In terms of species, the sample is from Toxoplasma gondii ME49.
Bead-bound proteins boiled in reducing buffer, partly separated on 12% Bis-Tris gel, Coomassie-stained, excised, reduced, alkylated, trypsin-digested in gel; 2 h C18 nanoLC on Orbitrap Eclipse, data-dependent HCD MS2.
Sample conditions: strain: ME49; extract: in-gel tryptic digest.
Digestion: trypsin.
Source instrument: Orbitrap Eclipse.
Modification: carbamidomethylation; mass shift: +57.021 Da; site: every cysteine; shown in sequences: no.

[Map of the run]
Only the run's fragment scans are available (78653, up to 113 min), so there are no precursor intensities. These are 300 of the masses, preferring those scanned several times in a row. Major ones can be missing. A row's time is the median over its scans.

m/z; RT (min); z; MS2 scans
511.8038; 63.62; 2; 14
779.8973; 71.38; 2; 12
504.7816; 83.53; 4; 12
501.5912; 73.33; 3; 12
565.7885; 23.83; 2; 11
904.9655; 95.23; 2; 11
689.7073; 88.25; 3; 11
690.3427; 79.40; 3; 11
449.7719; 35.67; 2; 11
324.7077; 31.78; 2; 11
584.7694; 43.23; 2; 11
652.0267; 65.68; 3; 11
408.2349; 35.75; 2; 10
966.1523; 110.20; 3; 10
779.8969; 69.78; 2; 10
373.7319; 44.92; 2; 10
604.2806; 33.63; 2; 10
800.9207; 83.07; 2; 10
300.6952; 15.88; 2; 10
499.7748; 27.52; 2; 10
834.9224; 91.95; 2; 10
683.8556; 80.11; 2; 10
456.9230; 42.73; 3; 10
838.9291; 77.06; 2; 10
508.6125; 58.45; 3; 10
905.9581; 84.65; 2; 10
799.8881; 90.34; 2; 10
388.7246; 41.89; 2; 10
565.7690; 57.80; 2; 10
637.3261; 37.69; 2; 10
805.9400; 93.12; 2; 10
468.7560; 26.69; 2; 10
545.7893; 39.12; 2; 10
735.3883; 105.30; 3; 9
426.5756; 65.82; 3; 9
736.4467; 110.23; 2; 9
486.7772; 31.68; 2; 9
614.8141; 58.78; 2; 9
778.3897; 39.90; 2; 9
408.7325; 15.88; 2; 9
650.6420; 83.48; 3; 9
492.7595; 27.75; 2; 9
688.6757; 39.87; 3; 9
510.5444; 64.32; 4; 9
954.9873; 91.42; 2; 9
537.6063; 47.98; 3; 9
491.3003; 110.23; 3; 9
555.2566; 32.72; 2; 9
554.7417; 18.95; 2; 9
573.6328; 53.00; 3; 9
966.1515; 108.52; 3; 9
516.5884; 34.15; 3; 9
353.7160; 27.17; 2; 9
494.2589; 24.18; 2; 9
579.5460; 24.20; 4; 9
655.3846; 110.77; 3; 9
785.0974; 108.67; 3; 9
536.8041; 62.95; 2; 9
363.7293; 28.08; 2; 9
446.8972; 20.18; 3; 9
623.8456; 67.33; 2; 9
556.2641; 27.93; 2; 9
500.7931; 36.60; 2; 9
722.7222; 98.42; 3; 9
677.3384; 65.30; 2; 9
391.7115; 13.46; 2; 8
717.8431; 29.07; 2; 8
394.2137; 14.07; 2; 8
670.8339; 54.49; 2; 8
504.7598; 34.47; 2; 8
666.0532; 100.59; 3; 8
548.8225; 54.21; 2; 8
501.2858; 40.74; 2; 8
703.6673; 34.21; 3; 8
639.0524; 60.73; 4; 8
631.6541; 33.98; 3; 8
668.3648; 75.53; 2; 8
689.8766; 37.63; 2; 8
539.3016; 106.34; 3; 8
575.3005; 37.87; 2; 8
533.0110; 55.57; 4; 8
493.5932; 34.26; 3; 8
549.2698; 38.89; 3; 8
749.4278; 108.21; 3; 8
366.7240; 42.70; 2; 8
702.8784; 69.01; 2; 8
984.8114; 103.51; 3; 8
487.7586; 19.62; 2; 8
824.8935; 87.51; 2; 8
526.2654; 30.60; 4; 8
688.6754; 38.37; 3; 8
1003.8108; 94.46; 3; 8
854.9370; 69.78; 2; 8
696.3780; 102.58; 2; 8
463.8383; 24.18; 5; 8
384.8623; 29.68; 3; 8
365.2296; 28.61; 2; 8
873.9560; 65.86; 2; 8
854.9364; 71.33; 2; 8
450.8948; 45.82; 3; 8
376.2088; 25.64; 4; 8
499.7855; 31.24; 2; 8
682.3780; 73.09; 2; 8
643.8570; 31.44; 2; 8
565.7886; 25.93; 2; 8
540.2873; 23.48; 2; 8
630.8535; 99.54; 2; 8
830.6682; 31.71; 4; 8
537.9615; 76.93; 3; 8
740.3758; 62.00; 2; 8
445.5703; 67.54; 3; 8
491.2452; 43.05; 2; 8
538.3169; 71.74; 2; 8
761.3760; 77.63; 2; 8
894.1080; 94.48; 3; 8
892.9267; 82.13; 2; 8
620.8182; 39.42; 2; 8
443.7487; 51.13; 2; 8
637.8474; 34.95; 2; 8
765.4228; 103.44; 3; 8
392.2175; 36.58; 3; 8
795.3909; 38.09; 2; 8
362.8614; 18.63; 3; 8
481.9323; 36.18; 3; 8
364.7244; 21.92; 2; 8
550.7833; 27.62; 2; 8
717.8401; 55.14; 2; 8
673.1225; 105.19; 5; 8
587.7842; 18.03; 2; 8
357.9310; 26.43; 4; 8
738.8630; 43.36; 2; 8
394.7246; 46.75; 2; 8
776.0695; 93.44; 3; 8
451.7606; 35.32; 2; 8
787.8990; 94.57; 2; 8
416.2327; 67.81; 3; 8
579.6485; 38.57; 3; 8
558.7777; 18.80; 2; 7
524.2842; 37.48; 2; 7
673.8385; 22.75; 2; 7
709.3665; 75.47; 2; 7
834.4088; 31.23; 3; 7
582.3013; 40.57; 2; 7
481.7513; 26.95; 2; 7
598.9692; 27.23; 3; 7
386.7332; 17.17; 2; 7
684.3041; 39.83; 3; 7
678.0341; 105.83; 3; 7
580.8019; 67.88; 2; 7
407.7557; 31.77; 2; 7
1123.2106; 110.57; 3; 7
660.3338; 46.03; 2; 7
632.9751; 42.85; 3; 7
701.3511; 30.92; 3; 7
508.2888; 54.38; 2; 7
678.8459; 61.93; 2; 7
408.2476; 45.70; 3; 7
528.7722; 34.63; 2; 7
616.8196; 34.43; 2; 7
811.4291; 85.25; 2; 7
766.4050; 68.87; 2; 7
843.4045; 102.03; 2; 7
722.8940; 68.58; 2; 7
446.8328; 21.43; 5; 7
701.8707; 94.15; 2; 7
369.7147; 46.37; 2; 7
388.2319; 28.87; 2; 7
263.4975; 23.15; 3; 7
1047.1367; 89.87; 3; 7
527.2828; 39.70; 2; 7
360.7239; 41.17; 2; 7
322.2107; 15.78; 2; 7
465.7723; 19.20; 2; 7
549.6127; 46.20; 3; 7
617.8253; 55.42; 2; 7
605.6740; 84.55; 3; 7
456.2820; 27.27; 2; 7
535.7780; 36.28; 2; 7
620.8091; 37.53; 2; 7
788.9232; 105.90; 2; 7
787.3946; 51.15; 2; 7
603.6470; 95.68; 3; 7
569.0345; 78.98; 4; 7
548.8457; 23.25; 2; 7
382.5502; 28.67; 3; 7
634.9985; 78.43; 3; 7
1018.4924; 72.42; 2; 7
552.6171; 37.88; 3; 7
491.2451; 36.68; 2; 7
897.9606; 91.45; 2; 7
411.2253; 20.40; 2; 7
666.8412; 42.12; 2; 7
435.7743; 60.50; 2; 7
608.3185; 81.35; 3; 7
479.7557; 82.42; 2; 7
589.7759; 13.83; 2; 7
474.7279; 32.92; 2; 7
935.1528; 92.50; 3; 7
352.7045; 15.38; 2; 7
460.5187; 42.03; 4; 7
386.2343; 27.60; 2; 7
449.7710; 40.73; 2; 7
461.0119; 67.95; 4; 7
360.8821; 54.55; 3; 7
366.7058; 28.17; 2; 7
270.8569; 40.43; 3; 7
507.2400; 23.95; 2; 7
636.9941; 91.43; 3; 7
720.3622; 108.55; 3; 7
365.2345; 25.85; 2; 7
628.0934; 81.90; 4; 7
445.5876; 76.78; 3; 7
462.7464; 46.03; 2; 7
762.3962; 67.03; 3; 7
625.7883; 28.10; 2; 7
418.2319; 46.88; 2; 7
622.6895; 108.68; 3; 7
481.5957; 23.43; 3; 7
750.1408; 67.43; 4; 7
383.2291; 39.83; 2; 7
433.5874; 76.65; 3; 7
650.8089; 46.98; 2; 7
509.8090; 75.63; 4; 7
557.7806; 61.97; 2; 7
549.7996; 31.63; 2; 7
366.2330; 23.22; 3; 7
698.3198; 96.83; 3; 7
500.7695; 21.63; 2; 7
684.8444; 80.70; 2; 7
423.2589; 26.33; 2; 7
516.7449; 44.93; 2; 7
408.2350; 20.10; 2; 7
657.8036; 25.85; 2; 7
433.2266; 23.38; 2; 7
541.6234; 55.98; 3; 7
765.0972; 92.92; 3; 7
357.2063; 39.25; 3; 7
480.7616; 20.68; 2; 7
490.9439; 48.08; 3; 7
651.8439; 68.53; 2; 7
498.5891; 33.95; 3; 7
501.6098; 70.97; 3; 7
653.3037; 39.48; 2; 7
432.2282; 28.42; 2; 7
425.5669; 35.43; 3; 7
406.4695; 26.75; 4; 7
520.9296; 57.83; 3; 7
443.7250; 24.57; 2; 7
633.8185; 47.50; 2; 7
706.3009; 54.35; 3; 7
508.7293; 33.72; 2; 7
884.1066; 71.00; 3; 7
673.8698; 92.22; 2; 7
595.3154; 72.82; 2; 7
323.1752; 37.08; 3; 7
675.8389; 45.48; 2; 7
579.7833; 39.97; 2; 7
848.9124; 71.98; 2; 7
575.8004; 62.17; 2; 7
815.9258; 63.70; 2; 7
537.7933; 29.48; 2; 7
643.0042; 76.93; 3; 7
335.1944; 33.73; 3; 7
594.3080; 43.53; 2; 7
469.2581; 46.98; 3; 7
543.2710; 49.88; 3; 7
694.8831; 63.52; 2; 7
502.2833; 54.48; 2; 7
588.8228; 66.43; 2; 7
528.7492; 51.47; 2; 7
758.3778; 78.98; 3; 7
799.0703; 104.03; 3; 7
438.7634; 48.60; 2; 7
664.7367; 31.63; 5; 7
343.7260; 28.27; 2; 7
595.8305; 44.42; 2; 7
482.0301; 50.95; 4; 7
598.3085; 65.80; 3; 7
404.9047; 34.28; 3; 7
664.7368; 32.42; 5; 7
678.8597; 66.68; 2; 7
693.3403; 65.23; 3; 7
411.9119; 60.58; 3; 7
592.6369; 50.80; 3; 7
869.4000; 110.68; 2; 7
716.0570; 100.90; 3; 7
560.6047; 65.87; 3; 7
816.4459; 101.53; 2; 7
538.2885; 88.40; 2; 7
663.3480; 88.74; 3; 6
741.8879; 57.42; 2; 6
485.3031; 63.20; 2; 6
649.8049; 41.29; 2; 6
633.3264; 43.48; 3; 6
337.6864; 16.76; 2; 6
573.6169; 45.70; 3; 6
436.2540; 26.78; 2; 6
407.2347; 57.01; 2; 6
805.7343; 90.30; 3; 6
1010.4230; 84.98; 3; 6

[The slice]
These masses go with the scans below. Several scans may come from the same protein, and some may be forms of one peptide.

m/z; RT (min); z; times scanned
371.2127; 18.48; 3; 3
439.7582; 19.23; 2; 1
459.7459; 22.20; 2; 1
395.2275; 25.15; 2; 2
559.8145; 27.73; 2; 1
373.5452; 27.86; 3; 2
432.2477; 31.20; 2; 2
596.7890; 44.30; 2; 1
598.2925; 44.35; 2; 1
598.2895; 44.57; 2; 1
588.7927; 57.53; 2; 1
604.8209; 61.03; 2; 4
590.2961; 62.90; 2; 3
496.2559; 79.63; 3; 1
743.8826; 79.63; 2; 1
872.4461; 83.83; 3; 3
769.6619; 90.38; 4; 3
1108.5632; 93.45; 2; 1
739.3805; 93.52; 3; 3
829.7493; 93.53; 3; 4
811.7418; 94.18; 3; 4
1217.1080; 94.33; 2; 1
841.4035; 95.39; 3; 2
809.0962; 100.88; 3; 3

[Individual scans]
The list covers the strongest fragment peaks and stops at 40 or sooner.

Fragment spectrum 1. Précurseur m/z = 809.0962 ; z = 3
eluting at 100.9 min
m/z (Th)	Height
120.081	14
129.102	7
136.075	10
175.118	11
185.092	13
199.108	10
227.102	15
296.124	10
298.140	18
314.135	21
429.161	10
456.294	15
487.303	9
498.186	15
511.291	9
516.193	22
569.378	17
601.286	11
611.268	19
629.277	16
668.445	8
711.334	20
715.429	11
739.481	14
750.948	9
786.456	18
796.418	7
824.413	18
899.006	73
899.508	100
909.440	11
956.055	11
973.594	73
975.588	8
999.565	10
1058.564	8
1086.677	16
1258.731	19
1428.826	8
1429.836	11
Possible identities:
1. DPTDSLPEAAGLGDIPHAVLPLAR [very high, 99%]
Labelled peaks: y1 175.12; a2 185.09; int(PT) 199.11; int(PE) 227.10; b3-18 296.12; int(PEA) 298.14; b3 314.14; b4 429.16; y4 456.29; y9^2+ 487.30; b5-18 498.19; b5 516.19; y5 569.38; a6 601.29; b6-18 611.27; b6 629.28; y6 668.45; y7 739.48; y18^2+ 899.01; y18^2+ iso1 899.51; y9 973.59; y10 1086.68; y12 1258.73; y14 1428.83; y14 iso1 1429.84

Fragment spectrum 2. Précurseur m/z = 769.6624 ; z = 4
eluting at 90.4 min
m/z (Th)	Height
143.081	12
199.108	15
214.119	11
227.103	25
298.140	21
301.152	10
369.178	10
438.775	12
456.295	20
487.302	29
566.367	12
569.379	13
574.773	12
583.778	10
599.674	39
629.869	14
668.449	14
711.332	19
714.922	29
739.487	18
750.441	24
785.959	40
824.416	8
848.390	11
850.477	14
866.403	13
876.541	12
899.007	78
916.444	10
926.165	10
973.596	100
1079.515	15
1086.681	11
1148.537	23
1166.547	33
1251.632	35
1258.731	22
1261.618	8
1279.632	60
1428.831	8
Against scan 1, the neutral mass is about 650.35 Da heavier. Recurring here: scan 1's y6, y7, y9, y9^2+, y10, y12, y14 and y18^2+. Shifted by that mass: scan 1's b4 to 1079.52 (b11 here), b5 to 1166.55 (b12 here), b6 to 1279.63 (b13 here).
Possible identities:
1. AAASPPRDPTDSLPEAAGLGDIPHAVLPLAR [very high, 99%]
Labelled peaks: b2 143.08; int(PT) 199.11; b3 214.12; int(PE) 227.10; int(PEA) 298.14; b4 301.15; int(PEAA) 369.18; y8^2+ 438.78; y4 456.30; y9^2+ 487.30; y5 569.38; b12-18^2+ 574.77; b12^2+ 583.78; y18^3+ 599.67; y12^2+ 629.87; y6 668.45; y14^2+ 714.92; y7 739.49; y15^2+ 750.44; y16^2+ 785.96; y17^2+ 850.48; y8 876.54; y18^2+ 899.01; y9 973.60; b11 1079.52; y10 1086.68; b12-18 1148.54; b12 1166.55; a13 1251.63; y12 1258.73; b13-18 1261.62; b13 1279.63; y14 1428.83

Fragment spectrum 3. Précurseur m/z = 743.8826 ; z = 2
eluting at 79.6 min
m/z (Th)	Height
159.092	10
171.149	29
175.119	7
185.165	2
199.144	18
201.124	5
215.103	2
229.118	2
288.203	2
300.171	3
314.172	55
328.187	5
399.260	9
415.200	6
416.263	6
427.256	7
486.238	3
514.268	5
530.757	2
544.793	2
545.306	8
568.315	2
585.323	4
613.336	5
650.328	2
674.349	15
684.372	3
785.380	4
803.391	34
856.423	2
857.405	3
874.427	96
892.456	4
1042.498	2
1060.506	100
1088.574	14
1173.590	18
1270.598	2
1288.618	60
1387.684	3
Possible identities:
1. VVDLWAEEEQLR [very high, 99%]
Labelled peaks: Imm-W 159.09; a2 171.15; y1 175.12; b2 199.14; int(DL-28) 201.12; int(VD) 215.10; int(DL) 229.12; y2 288.20; int(LW) 300.17; b3 314.17; int(VDL) 328.19; a4 399.26; int(DLW) 415.20; y3 416.26; b4 427.26; int(DLWA) 486.24; int(VDLW) 514.27; y8^2+ 530.76; y4 545.31; b5 613.34; y5 674.35; b6 684.37; y6-18 785.38; y6 803.39; y7-18 856.42; y7-17 857.41; y7 874.43; y8-18 1042.50; y8 1060.51; y9 1173.59; y10-18 1270.60; y10 1288.62; y11 1387.68

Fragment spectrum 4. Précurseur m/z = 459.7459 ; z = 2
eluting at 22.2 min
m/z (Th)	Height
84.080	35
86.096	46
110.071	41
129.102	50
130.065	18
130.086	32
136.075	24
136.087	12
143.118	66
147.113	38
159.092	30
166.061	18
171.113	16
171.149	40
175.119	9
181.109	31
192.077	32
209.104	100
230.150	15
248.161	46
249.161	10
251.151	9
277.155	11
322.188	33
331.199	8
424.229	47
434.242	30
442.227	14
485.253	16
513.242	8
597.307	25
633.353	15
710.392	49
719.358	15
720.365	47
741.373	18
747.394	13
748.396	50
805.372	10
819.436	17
Possible identities:
1. AHLYWTK [very high, 99%]
Labelled peaks: Imm-K-17 84.08; Imm-L/I 86.10; Imm-H 110.07; y1-18 129.10; y1-17 130.09; Imm-Y 136.08; y1 147.11; Imm-W 159.09; a2 181.11; b2 209.10; y2-18 230.15; y2 248.16; int(LY-28) 249.16; int(HL) 251.15; int(LY) 277.16; b3 322.19; y6^2+ 424.23; y3 434.24; b4 485.25; y4 597.31; y5 710.39

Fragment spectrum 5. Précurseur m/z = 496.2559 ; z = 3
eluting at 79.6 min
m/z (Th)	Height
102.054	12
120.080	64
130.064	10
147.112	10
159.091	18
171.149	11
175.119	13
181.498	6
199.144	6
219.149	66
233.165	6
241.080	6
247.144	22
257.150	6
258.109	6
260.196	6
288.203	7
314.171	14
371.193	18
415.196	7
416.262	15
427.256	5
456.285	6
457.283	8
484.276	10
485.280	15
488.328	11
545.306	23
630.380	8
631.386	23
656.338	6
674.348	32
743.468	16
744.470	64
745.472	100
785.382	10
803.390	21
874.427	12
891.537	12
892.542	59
The same neutral mass as scan 3, in a different charge state and at about the same time. Shared peaks include that scan's b4, y1, y2, y3, y4, y5, y6 and y7.
Possible identities:
1. VVDLWAEEEQLR [very high, 99%]
Labelled peaks: Imm-E 102.05; Imm-W 159.09; a2 171.15; y1 175.12; b2 199.14; y2 288.20; b3 314.17; int(EQL) 371.19; int(DLW) 415.20; y3 416.26; b4 427.26; y4 545.31; y5-18 656.34; y5 674.35; y6-18 785.38; y6 803.39; y7 874.43

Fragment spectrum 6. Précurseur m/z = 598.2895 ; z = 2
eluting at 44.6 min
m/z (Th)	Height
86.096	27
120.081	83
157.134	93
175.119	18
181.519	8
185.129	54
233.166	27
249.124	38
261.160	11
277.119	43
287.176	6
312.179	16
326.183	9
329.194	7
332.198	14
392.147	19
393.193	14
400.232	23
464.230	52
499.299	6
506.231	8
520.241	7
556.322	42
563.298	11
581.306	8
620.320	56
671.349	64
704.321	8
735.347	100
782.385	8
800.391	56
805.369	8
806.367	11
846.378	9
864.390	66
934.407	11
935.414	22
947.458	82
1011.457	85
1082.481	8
Possible identities:
1. AIFEDGVAAM(ox)R [high, 90%]
Labelled peaks: Imm-L/I 86.10; Imm-F 120.08; a2 157.13; y1 175.12; b2 185.13; int(IF-28) 233.17; int(FE-28) 249.12; int(IF) 261.16; int(FE) 277.12; y3-64 329.19; b3 332.20; int(FED) 392.15; y3 393.19; y4-64 400.23; y4 464.23; y5-64 499.30; y9^2+ 506.23; y6-64 556.32; y5 563.30; y6 620.32; y7-64 671.35; y7 735.35; y8-64 800.39; y8-18 846.38; y8 864.39; y9-64 947.46; y9 1011.46

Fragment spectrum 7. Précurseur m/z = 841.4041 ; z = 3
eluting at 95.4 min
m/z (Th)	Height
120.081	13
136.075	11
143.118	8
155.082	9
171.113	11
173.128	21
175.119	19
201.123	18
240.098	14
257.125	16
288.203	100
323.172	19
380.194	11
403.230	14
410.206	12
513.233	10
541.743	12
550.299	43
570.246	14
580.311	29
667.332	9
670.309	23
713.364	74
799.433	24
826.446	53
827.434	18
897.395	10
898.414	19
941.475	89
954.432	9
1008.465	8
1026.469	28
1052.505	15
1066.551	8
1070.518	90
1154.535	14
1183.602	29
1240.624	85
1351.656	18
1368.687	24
Possible identities:
1. SLGPPQSCAQQQGLEDLYFDLR [very high, 99%]
Labelled peaks: Imm-F 120.08; Imm-Y 136.08; int(LG-28) 143.12; int(GP) 155.08; int(LG) 171.11; a2 173.13; y1 175.12; b2 201.12; int(QQ) 257.13; y2 288.20; int(PPQ) 323.17; int(GPPQ) 380.19; y3 403.23; int(PPQS) 410.21; y4 550.30; b6 580.31; y5 713.36; y6 826.45; b9 898.41; y7 941.48; b10-18 1008.47; b10 1026.47; y8-18 1052.51; y8 1070.52; b11 1154.54; y9 1183.60; y10 1240.62; y11-17 1351.66; y11 1368.69

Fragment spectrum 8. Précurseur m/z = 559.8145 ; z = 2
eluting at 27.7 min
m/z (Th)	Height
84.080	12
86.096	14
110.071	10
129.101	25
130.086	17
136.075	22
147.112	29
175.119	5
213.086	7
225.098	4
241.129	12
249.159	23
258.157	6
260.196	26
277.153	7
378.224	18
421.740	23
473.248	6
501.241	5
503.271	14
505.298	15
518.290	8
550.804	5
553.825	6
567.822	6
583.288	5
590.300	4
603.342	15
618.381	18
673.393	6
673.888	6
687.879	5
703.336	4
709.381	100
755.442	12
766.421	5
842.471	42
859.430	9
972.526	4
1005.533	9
Possible identities:
1. LYSHLSTGLK [very high, 99%]
Labelled peaks: Imm-K-17 84.08; Imm-L/I 86.10; Imm-H 110.07; y1-18 129.10; y1-17 130.09; Imm-Y 136.08; y1 147.11; int(SH) 225.10; a2 249.16; y2 260.20; b2 277.15; y7^2+ 378.22; y8^2+ 421.74; a4 473.25; b4 501.24; y9^2+ 503.27; y5 505.30; p-18^2+ 550.80; y6 618.38; y7 755.44; y8 842.47; b8 859.43; y9 1005.53

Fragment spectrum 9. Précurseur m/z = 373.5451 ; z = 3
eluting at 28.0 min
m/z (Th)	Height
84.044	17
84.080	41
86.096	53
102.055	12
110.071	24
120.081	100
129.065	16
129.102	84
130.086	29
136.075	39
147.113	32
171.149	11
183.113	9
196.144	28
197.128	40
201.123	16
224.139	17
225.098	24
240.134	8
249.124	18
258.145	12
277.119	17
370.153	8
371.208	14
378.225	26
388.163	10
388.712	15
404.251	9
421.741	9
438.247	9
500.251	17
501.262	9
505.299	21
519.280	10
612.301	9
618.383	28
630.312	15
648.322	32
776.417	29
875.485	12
Same neutral mass as scan 8, at another charge and at about the same time. The peaks in common include that scan's y1, y5, y6, y7^2+ and y8^2+.
Possible identities:
1. LYSHLSTGLK [very high, 98%]
Labelled peaks: Imm-K-17 84.08; Imm-L/I 86.10; Imm-H 110.07; y1-18 129.10; y1-17 130.09; Imm-Y 136.08; y1 147.11; y4-17^2+ 201.12; int(YSH-18) 370.15; y7^2+ 378.23; int(YSH) 388.16; y8^2+ 421.74; y5 505.30; y6 618.38

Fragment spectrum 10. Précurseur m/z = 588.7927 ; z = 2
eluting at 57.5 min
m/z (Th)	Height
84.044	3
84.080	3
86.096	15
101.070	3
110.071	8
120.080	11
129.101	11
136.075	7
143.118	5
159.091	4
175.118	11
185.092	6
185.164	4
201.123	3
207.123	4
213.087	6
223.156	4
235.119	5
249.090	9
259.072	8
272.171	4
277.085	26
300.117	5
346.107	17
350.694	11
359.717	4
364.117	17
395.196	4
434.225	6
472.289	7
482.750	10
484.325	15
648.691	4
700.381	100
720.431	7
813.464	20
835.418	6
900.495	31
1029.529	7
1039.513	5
Possible identities:
1. M(ox)ESLPMSPLR [very high, 99%]
Labelled peaks: Imm-E-18 84.04; Imm-L/I 86.10; y1 175.12; int(SP) 185.09; int(SL) 201.12; b2-64 213.09; a2 249.09; b2-18 259.07; b2 277.09; b3-64 300.12; b3-18 346.11; y6^2+ 350.69; b3 364.12; y4 472.29; y6 700.38; y7 813.46; y8 900.50; y9 1029.53

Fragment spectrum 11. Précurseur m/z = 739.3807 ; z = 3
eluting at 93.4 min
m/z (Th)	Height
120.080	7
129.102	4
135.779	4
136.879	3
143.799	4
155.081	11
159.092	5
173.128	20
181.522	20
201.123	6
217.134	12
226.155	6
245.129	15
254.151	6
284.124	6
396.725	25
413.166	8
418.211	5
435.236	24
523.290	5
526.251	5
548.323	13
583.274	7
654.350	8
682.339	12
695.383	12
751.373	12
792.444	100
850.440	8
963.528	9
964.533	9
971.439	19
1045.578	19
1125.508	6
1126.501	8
Possible identities:
1. TVPADELGVSSDPGVPFIPYR [high, 90%]
Labelled peaks: Imm-F 120.08; int(PG) 155.08; a2 173.13; b2 201.12; int(PF-28) 217.13; int(PF) 245.13; int(PGV) 254.15; int(PAD) 284.12; y6^2+ 396.73; int(PADE) 413.17; y3-17 418.21; y3 435.24; y9^2+ 523.29; int(PADEL) 526.25; y4 548.32; int(PADELG) 583.27; y5 695.38; y6 792.44; y9 1045.58

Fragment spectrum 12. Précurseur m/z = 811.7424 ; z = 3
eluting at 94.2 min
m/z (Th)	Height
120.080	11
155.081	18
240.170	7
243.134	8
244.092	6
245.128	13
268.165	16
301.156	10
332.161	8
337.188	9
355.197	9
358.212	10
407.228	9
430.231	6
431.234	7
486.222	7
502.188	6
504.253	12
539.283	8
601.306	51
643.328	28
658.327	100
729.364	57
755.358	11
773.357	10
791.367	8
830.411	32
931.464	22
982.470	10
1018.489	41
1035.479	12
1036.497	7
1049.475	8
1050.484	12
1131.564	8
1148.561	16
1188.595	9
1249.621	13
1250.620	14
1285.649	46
Possible identities:
1. IEDGAFASPFLPGLSTTAGPSGQGR [very high, 99%]
Labelled peaks: Imm-F 120.08; int(PG) 155.08; b2 243.13; int(DGA) 244.09; int(PF) 245.13; int(LPG) 268.17; y6^2+ 301.16; int(SPF) 332.16; int(PGLS) 355.20; int(PFL) 358.21; b5 486.22; y5 504.25; y6 601.31; y14^2+ 643.33; y7 658.33; y8 729.36; y9 830.41; y10 931.46; y11 1018.49; b10 1035.48; b11 1148.56; y13 1188.60; y14 1285.65

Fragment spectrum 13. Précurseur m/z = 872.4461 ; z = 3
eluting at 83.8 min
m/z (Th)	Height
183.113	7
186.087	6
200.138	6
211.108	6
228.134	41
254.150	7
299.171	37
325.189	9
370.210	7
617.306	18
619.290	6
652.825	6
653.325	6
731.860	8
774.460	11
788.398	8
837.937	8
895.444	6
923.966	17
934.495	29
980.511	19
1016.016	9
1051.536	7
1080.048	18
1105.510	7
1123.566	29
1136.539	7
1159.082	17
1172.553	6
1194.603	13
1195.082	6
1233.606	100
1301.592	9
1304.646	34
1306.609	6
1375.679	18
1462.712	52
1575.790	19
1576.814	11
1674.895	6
Possible identities:
1. LNAASGAALGDVISAAPSDCPFGGLRK [very high, 99%]
Labelled peaks: int(NA) 186.09; a2 200.14; b2-17 211.11; b2 228.13; b3 299.17; b4 370.21; y11^2+ 617.31; y12^2+ 652.83; y12^2+ iso1 653.33; y14^2+ 731.86; y7 774.46; y15^2+ 788.40; y16^2+ 837.94; y17^2+ 895.44; y18^2+ 923.97; y8 934.50; y19^2+ 980.51; y20^2+ 1016.02; y21^2+ 1051.54; y22^2+ 1080.05; y23^2+ 1123.57; y10 1136.54; y24^2+ 1159.08; y25^2+ 1194.60; y11 1233.61; y12 1304.65; y13 1375.68; y14 1462.71; y15 1575.79

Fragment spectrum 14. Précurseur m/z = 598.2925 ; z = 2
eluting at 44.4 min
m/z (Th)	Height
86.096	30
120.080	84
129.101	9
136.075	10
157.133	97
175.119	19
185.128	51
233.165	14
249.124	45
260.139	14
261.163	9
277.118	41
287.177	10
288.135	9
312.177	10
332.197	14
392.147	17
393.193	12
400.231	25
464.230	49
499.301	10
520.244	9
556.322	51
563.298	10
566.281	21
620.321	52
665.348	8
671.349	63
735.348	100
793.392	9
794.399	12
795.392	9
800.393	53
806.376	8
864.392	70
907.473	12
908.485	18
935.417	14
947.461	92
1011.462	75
The same precursor as scan 6 and at about the same time. Shared peaks include that scan's y1, y3, y4, y5, y6, y7, y8 and y9.
Possible identities:
1. AIFEDGVAAM(ox)R [very high, 99%]
Labelled peaks: Imm-L/I 86.10; Imm-F 120.08; a2 157.13; y1 175.12; b2 185.13; int(IF-28) 233.17; int(FE-28) 249.12; int(IF) 261.16; int(FE) 277.12; b3 332.20; int(FED) 392.15; y3 393.19; y4-64 400.23; y4 464.23; y5-64 499.30; y6-64 556.32; y5 563.30; y6 620.32; y7-64 671.35; y7 735.35; y8-64 800.39; y8 864.39; y9-64 947.46; y9 1011.46

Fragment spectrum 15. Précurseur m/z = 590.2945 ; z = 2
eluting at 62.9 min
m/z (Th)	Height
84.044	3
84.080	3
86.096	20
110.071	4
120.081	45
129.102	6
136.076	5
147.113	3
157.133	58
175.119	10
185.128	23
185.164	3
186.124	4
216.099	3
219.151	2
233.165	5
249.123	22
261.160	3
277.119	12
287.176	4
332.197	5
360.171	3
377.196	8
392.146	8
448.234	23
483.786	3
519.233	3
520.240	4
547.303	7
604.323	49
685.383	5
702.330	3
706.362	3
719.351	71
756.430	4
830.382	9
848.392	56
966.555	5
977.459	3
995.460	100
Against scan 6, the neutral mass is about 15.99 Da lighter. Shared peaks include scan 6's b2, b3 and y1. Shifted by that mass: that scan's y3 to 377.20, y4 to 448.23, y5 to 547.30, y6 to 604.32, y7 to 719.35.
Possible identities:
1. AIFEDGVAAMR [very high, 99%]
Labelled peaks: Imm-E-18 84.04; Imm-L/I 86.10; Imm-F 120.08; a2 157.13; y1 175.12; b2 185.13; int(IF-28) 233.17; int(FE-28) 249.12; int(IF) 261.16; int(FE) 277.12; b3 332.20; y3-17 360.17; y3 377.20; int(FED) 392.15; y4 448.23; y5 547.30; y6 604.32; y7-17 702.33; y7 719.35; y8-18 830.38; y8 848.39; y9-18 977.46; y9 995.46

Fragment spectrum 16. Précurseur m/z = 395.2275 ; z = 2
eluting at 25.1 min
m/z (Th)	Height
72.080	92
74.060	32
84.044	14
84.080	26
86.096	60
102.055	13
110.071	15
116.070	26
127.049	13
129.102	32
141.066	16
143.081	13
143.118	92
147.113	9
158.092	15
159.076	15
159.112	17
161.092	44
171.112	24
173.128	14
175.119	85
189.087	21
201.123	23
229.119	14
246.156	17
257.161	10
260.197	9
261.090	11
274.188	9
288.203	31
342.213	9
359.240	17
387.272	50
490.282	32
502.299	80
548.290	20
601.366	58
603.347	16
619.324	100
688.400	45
Possible identities:
1. TSVDLVR [very high, 99%]
Labelled peaks: Imm-V 72.08; a1 74.06; Imm-L/I 86.10; y1-17 158.09; a2 161.09; y1 175.12; b2 189.09; int(DL-28) 201.12; int(DL) 229.12; y2-17 257.16; y2 274.19; y3 387.27; y4 502.30; y5 601.37; y6 688.40

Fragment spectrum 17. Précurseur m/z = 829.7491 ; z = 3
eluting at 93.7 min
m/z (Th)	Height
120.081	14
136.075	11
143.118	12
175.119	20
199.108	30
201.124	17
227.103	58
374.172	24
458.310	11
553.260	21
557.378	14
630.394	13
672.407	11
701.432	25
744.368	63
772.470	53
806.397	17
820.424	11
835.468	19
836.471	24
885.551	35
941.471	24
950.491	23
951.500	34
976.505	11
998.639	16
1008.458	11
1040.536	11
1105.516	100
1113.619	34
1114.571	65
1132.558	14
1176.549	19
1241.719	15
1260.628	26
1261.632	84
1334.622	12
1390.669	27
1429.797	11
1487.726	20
Compared with scan 13, this peptide measures about 128.09 Da lighter. Shifted by that mass, divided by the ion's charge: scan 13's y8 to 806.40 (y7 here), y10 to 1008.46 (y9 here), y11 to 1105.52 (y10 here), y11^2+ to 553.26 (y10^2+ here), y12 to 1176.55 (y11 here).
Possible identities:
1. LNAASGAALGDVISAAPSDCPFGGLR [high, 90%]
Labelled peaks: Imm-F 120.08; y1 175.12; y10^2+ 553.26; y7 806.40; b11 941.47; y9 1008.46; b12 1040.54; y10 1105.52; y11 1176.55; y13 1334.62

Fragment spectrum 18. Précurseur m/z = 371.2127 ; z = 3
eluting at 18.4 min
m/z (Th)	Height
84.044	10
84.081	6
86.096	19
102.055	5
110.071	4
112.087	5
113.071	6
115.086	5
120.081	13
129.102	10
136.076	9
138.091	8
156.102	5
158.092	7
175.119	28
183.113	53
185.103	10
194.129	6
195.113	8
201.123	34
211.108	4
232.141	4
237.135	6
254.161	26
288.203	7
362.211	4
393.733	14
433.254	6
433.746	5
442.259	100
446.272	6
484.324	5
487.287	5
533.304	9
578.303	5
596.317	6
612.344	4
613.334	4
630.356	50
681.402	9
Possible identities:
1. EVPRPSGTLR [very high, 99%]
Labelled peaks: Imm-E-18 84.04; Imm-L/I 86.10; a1 102.06; Imm-R-17 112.09; y1-17 158.09; y1 175.12; a2 201.12; b2-18 211.11; int(PR) 254.16; y2 288.20; y7^2+ 393.73; y8-18^2+ 433.25; y8-17^2+ 433.75; y8^2+ 442.26; y4 446.27; y5 533.30; int(PRPSGT) 596.32; y6-18 612.34; y6-17 613.33; y6 630.36

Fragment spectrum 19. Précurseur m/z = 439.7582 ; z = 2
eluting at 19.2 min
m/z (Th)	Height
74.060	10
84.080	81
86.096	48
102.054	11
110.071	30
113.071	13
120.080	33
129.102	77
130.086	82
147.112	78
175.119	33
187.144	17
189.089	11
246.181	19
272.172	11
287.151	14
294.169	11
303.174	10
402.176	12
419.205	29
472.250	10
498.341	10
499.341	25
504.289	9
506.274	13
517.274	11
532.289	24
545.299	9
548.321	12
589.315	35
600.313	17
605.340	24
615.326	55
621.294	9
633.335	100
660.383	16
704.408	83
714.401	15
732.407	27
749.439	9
Possible identities:
1. FRDLTVK [high, 95%]
Labelled peaks: Imm-T 74.06; Imm-K-17 84.08; Imm-L/I 86.10; Imm-F 120.08; y1-18 129.10; y1-17 130.09; y1 147.11; y2 246.18; b2-17 287.15; b3-17 402.18; b3 419.21; b4 532.29; a5 605.34; b5-18 615.33; b5 633.34; a6 704.41; b6-18 714.40; b6 732.41

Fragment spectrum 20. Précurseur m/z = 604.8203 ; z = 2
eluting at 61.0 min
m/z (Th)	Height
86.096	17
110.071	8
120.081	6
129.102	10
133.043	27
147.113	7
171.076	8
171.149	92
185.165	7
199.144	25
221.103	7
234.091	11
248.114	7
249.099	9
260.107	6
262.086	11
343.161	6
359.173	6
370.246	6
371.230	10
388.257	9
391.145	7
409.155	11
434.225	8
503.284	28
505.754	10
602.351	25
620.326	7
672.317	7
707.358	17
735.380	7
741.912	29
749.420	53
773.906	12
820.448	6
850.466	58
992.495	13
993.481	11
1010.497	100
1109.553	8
Possible identities:
1. VVCTFVDQLK [very high, 99%]
Labelled peaks: Imm-L/I 86.10; Imm-F 120.08; y1-18 129.10; Imm-C(cam) 133.04; y1 147.11; a2 171.15; b2 199.14; int(CT-28) 234.09; int(VC) 260.11; int(CT) 262.09; int(VDQ) 343.16; b3 359.17; y3-18 370.25; y3-17 371.23; y3 388.26; int(CTF-18) 391.15; int(CTF) 409.16; y4 503.28; y8^2+ 505.75; y5 602.35; y6 749.42; y7 850.47; y8-18 992.50; y8-17 993.48; y8 1010.50

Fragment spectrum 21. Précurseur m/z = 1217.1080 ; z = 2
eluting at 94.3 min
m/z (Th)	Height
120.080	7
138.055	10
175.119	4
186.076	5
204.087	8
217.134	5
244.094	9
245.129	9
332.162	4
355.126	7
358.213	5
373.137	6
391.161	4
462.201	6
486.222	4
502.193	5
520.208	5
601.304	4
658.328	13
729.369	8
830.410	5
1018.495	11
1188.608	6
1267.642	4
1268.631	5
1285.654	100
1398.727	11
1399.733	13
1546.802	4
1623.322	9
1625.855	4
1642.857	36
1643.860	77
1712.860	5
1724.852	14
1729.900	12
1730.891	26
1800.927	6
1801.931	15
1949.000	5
The same neutral mass as scan 12, at another charge and at about the same time. Shared peaks include that scan's b5, y6, y7, y8, y9, y11, y13 and y14.
Possible identities:
1. IEDGAFASPFLPGLSTTAGPSGQGR [very high, 99%]
Labelled peaks: Imm-F 120.08; y1 175.12; int(PF-28) 217.13; int(DGA) 244.09; int(PF) 245.13; int(SPF) 332.16; int(PFL) 358.21; int(EDGA) 373.14; int(DGAF) 391.16; b5 486.22; y6 601.30; y7 658.33; y8 729.37; y9 830.41; y11 1018.50; y13 1188.61; y14-18 1267.64; y14-17 1268.63; y14 1285.65; y15 1398.73; y15 iso1 1399.73; y17 1642.86; y18-17 1712.86; y18 1729.90; y19 1800.93

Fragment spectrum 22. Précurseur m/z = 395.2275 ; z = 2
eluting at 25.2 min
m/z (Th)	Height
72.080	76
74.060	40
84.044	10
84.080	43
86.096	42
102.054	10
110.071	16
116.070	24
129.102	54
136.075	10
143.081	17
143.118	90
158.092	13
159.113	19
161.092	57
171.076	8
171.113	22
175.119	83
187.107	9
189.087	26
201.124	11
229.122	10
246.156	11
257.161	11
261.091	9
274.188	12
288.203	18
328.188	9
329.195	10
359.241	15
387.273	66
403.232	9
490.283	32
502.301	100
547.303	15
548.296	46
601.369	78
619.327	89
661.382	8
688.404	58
The same precursor as scan 16 and at about the same time. Shared peaks include that scan's b2, y1, y2, y3, y4, y5 and y6.
Possible identities:
1. TSVDLVR [very high, 99%]
Labelled peaks: Imm-V 72.08; a1 74.06; Imm-L/I 86.10; y1-17 158.09; int(SV-28) 159.11; a2 161.09; b2-18 171.08; y1 175.12; int(SV) 187.11; b2 189.09; y2-17 257.16; y2 274.19; int(VDL) 328.19; y3 387.27; y4 502.30; y5 601.37; y6 688.40

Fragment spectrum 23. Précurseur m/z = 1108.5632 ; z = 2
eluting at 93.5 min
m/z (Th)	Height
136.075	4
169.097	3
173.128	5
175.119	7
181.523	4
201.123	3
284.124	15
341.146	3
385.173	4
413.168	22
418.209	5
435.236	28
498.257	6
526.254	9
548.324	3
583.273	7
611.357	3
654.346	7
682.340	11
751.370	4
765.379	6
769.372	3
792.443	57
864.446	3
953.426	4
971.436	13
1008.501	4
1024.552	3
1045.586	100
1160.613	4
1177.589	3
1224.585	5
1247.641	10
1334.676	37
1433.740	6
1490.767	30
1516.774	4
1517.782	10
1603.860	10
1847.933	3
The same neutral mass as scan 11, in a different charge state and at about the same time. Shared peaks include scan 11's b2, y3, y4, y6 and y9.
Possible identities:
1. TVPADELGVSSDPGVPFIPYR [very high, 98%]
Labelled peaks: Imm-Y 136.08; int(PA) 169.10; a2 173.13; y1 175.12; b2 201.12; int(PAD) 284.12; int(PADE) 413.17; y3-17 418.21; y3 435.24; int(PADEL) 526.25; y4 548.32; int(PADELG) 583.27; int(PGVPFI) 611.36; b8-18 765.38; y6 792.44; b9-18 864.45; y19^2+ 1008.50; y9 1045.59; y10 1160.61; y11 1247.64; y12 1334.68; y13 1433.74; y14 1490.77; y15 1603.86; y17 1847.93

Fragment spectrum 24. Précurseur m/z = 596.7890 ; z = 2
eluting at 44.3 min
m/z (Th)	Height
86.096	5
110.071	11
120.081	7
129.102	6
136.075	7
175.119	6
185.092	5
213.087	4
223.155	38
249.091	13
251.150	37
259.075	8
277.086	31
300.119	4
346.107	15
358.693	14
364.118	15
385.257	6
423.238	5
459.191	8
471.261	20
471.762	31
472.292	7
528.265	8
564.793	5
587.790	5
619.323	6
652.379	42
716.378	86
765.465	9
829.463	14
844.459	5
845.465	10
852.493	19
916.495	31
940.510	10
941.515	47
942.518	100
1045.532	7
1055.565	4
Relative to scan 10, the neutral mass is about 15.99 Da heavier. The peaks in common include scan 10's b2, b3, y1 and y4. Shifted by that mass, divided by the ion's charge: that scan's y6 to 716.38, y6^2+ to 358.69, y7 to 829.46, y8 to 916.50, y9 to 1045.53.
Possible identities:
1. M(ox)ESLPM(ox)SPLR [very high, 99%]
Labelled peaks: Imm-L/I 86.10; y1 175.12; b2-64 213.09; a2 249.09; b2-18 259.08; b2 277.09; b3-64 300.12; b3-18 346.11; y6^2+ 358.69; b3 364.12; y3 385.26; b4-18 459.19; y4 472.29; p-64^2+ 564.79; p-18^2+ 587.79; y5 619.32; y6-64 652.38; y6 716.38; y7-64 765.47; y7 829.46; y8-64 852.49; y8 916.50; y9 1045.53

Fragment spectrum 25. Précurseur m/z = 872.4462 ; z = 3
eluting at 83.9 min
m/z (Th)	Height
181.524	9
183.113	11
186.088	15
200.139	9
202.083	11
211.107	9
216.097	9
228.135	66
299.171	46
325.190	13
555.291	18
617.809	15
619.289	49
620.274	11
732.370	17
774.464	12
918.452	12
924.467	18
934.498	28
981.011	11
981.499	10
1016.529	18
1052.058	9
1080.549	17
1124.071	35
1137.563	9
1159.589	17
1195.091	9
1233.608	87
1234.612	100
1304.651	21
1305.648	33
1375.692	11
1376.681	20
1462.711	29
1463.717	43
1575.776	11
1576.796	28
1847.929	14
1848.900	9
The same precursor as scan 13 and at about the same time. Shared peaks include that scan's b3, y7, y8, y11, y12, y13, y14 and y15.
Possible identities:
1. LNAASGAALGDVISAAPSDCPFGGLRK [high, 90%]
Labelled peaks: a2 200.14; b2-17 211.11; int(ASG) 216.10; b2 228.14; b3 299.17; y7 774.46; y8 934.50; y11 1233.61; y11 iso1 1234.61; y12 1304.65; y12 iso1 1305.65; y13 1375.69; y14 1462.71; y14 iso1 1463.72; y15 1575.78

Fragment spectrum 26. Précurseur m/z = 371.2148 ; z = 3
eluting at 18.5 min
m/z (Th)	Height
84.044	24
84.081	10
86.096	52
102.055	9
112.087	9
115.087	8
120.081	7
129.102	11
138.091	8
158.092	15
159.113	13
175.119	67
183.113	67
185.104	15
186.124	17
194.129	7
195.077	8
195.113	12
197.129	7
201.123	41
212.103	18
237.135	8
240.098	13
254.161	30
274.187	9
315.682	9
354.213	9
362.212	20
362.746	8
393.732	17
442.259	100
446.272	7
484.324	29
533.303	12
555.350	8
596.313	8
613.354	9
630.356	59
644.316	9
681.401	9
Same precursor as scan 18 and at about the same time. Recurring here: that scan's y1, y4, y5, y6, y7^2+ and y8^2+.
Possible identities:
1. EVPRPSGTLR [high, 90%]
Labelled peaks: Imm-E-18 84.04; Imm-L/I 86.10; a1 102.06; Imm-R-17 112.09; y1-17 158.09; y1 175.12; y3-18^2+ 186.12; int(VP) 197.13; a2 201.12; int(PR) 254.16; y6^2+ 315.68; y7^2+ 393.73; y8^2+ 442.26; y4 446.27; y5 533.30; int(PRPSGT) 596.31; y6 630.36

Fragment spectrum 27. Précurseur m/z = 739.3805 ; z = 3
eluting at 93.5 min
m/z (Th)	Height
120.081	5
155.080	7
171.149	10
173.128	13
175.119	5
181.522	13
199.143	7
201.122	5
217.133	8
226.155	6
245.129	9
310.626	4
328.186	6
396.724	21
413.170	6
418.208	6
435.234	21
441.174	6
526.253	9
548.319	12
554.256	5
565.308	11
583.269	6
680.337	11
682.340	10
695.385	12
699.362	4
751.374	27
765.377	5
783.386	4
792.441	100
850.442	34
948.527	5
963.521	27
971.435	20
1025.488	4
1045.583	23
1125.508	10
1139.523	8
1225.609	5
Same precursor as scan 11 and at about the same time. Shared peaks include scan 11's b2, y3, y4, y5, y6, y6^2+ and y9.
Possible identities:
1. TVPADELGVSSDPGVPFIPYR [high, 90%]
Labelled peaks: Imm-F 120.08; int(PG) 155.08; a2 173.13; y1 175.12; b2 201.12; int(PF-28) 217.13; int(PF) 245.13; y6^2+ 396.72; y3-17 418.21; y3 435.23; int(PADEL) 526.25; y4 548.32; int(PADELG) 583.27; y5 695.39; b8-18 765.38; b8 783.39; y6 792.44; y8 948.53; y9 1045.58
Likely also present: VVELEEPDNNILVADTAAFR/3 at m/z 739.05, with b2 199.14; b3 328.19; y5 565.31; y6 680.34; y7 751.37; y8 850.44; y9 963.52; b10 1139.52

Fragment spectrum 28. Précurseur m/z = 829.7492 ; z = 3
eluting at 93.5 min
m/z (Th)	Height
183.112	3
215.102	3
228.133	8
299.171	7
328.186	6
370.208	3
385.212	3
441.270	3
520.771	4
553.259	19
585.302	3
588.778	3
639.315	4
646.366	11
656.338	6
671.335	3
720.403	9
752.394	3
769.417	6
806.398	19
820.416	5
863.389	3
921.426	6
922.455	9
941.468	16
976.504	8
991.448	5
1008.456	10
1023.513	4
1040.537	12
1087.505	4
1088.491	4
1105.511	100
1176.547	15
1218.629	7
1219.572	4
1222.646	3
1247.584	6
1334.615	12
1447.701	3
The same precursor as scan 17 and at about the same time. Shared peaks include scan 17's b11, b12, y7, y9, y10, y10^2+, y11 and y13.
Possible identities:
1. LNAASGAALGDVISAAPSDCPFGGLR [very high, 99%]
Labelled peaks: int(DV) 215.10; b2 228.13; b3 299.17; int(DVI) 328.19; b4 370.21; y10^2+ 553.26; b7 585.30; y11^2+ 588.78; b8-17 639.32; y6 646.37; b8 656.34; b9-17 752.39; b9 769.42; y7 806.40; y8 921.43; b11 941.47; y9 1008.46; b12-17 1023.51; b12 1040.54; y10-18 1087.51; y10-17 1088.49; y10 1105.51; y11 1176.55; b14-18 1222.65; y12 1247.58; y13 1334.62; y14 1447.70

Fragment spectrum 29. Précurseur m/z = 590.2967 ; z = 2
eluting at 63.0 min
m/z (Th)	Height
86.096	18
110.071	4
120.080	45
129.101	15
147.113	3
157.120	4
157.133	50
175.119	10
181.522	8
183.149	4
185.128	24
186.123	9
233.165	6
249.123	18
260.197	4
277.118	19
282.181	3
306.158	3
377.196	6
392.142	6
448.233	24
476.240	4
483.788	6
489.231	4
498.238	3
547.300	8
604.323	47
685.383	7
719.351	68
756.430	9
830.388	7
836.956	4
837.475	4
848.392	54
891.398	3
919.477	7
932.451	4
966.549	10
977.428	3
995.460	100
The same precursor as scan 15 and at about the same time. Recurring here: that scan's y1, y3, y4, y5, y6, y7, y8 and y9.
Possible identities:
1. AIFEDGVAAMR [very high, 99%]
Labelled peaks: Imm-L/I 86.10; Imm-F 120.08; a2 157.13; y1 175.12; b2 185.13; int(FE-28) 249.12; int(FE) 277.12; y2 306.16; y3 377.20; int(FED) 392.14; y4 448.23; y9-18^2+ 489.23; y9^2+ 498.24; y5 547.30; y6 604.32; y7 719.35; y8-18 830.39; y8 848.39; y9 995.46

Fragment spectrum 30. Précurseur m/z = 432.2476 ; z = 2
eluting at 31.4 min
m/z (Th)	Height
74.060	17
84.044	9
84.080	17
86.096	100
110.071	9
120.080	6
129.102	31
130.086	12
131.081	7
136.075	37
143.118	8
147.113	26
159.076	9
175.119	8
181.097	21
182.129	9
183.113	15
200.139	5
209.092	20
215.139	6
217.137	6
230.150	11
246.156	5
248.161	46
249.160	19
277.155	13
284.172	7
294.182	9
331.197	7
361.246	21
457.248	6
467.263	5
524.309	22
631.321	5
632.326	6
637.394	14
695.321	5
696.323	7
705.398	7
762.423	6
Possible identities:
1. EPLYITK [high, 95%]
Labelled peaks: Imm-T 74.06; Imm-E-18 84.04; Imm-K-17 84.08; Imm-L/I 86.10; y1-18 129.10; y1-17 130.09; Imm-Y 136.08; y1 147.11; b2-18 209.09; int(IT) 215.14; y2-18 230.15; y2 248.16; int(LY-28) 249.16; int(LY) 277.16; y3 361.25; y4 524.31; y5 637.39

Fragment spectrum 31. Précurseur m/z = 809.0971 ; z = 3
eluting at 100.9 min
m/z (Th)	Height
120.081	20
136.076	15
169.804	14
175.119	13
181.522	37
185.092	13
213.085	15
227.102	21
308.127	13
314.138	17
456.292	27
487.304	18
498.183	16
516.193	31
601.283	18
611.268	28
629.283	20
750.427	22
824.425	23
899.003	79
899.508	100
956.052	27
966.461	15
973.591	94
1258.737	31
Same precursor as scan 1 and at about the same time. The peaks in common include that scan's b5, b6, y1, y4, y9, y9^2+, y12 and y18^2+.
Possible identities:
1. DPTDSLPEAAGLGDIPHAVLPLAR [high, 90%]
Labelled peaks: y1 175.12; a2 185.09; b2 213.09; int(PE) 227.10; b3 314.14; y4 456.29; y9^2+ 487.30; b5-18 498.18; b5 516.19; a6 601.28; b6-18 611.27; b6 629.28; y15^2+ 750.43; y18^2+ 899.00; y18^2+ iso1 899.51; y9 973.59; y12 1258.74

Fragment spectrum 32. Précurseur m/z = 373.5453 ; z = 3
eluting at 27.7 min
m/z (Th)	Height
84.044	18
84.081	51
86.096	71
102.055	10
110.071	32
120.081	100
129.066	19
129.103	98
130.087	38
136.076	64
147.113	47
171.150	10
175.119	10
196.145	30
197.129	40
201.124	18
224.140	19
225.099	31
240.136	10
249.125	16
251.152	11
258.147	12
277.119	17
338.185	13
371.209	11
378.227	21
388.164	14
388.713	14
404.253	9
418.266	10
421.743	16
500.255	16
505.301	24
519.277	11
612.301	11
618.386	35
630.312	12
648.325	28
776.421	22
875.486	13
The same neutral mass as scan 8, at another charge and at about the same time. The peaks in common include scan 8's y1, y5, y6, y7^2+ and y8^2+.
Possible identities:
1. LYSHLSTGLK [very high, 99%]
Labelled peaks: Imm-K-17 84.08; Imm-L/I 86.10; Imm-H 110.07; y1-18 129.10; y1-17 130.09; Imm-Y 136.08; y1 147.11; y4-17^2+ 201.12; int(SHL) 338.19; y7^2+ 378.23; int(YSH) 388.16; y4 418.27; y8^2+ 421.74; y5 505.30; y6 618.39

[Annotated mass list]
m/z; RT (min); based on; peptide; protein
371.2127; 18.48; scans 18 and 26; EVPRPSGTLR; Uncharacterized protein (S8EY22)
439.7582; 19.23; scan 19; FRDLTVK; Uncharacterized protein (S8EY22)
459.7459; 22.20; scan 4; AHLYWTK; Uncharacterized protein (S8EY22)
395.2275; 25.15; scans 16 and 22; TSVDLVR; Uncharacterized protein (S8EY22)
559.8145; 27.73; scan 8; LYSHLSTGLK; Uncharacterized protein (S8EY22)
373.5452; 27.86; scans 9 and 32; LYSHLSTGLK; Uncharacterized protein (S8EY22)
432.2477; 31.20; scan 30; EPLYITK; Uncharacterized protein (S8EY22)
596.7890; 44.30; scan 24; M(ox)ESLPM(ox)SPLR; Uncharacterized protein (S8EY22)
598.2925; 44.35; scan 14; AIFEDGVAAM(ox)R; Uncharacterized protein (S8EY22)
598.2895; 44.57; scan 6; AIFEDGVAAM(ox)R; Uncharacterized protein (S8EY22)
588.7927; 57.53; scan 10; M(ox)ESLPMSPLR; Uncharacterized protein (S8EY22)
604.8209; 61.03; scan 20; VVCTFVDQLK; Uncharacterized protein (S8EY22)
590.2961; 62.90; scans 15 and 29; AIFEDGVAAMR; Uncharacterized protein (S8EY22)
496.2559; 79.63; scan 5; VVDLWAEEEQLR; Uncharacterized protein (S8EY22)
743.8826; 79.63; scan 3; VVDLWAEEEQLR; Uncharacterized protein (S8EY22)
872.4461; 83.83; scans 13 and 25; LNAASGAALGDVISAAPSDCPFGGLRK; Uncharacterized protein (S8EY22)
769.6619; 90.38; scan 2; AAASPPRDPTDSLPEAAGLGDIPHAVLPLAR; Uncharacterized protein (S8EY22)
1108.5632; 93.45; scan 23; TVPADELGVSSDPGVPFIPYR; Uncharacterized protein (S8EY22)
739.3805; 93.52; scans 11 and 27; TVPADELGVSSDPGVPFIPYR; Uncharacterized protein (S8EY22)
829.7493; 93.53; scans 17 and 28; LNAASGAALGDVISAAPSDCPFGGLR; Uncharacterized protein (S8EY22)
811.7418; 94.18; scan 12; IEDGAFASPFLPGLSTTAGPSGQGR; Uncharacterized protein (S8EY22)
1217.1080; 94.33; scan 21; IEDGAFASPFLPGLSTTAGPSGQGR; Uncharacterized protein (S8EY22)
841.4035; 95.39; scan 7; SLGPPQSCAQQQGLEDLYFDLR; Uncharacterized protein (S8EY22)
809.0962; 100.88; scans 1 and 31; DPTDSLPEAAGLGDIPHAVLPLAR; Uncharacterized protein (S8EY22)

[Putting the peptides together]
- Scans 1, 2, 3, 4, 5, 6, 7, 8, 9, 10, 11, 12, 13, 14, 15, 16, 17, 18, 19, 20, 21, 22, 23, 24, 25, 26, 27, 28, 29, 30, 31 and 32: 17 peptides of Uncharacterized protein (TGME49_312420, S8EY22). These scans cover residues 432-438, 455-464, 470-481, 488-508, 541-562, 581-591, 628-668, 721-740, 829-835, 895-926, 934-960 and 1011-1017 of its 1086 residues.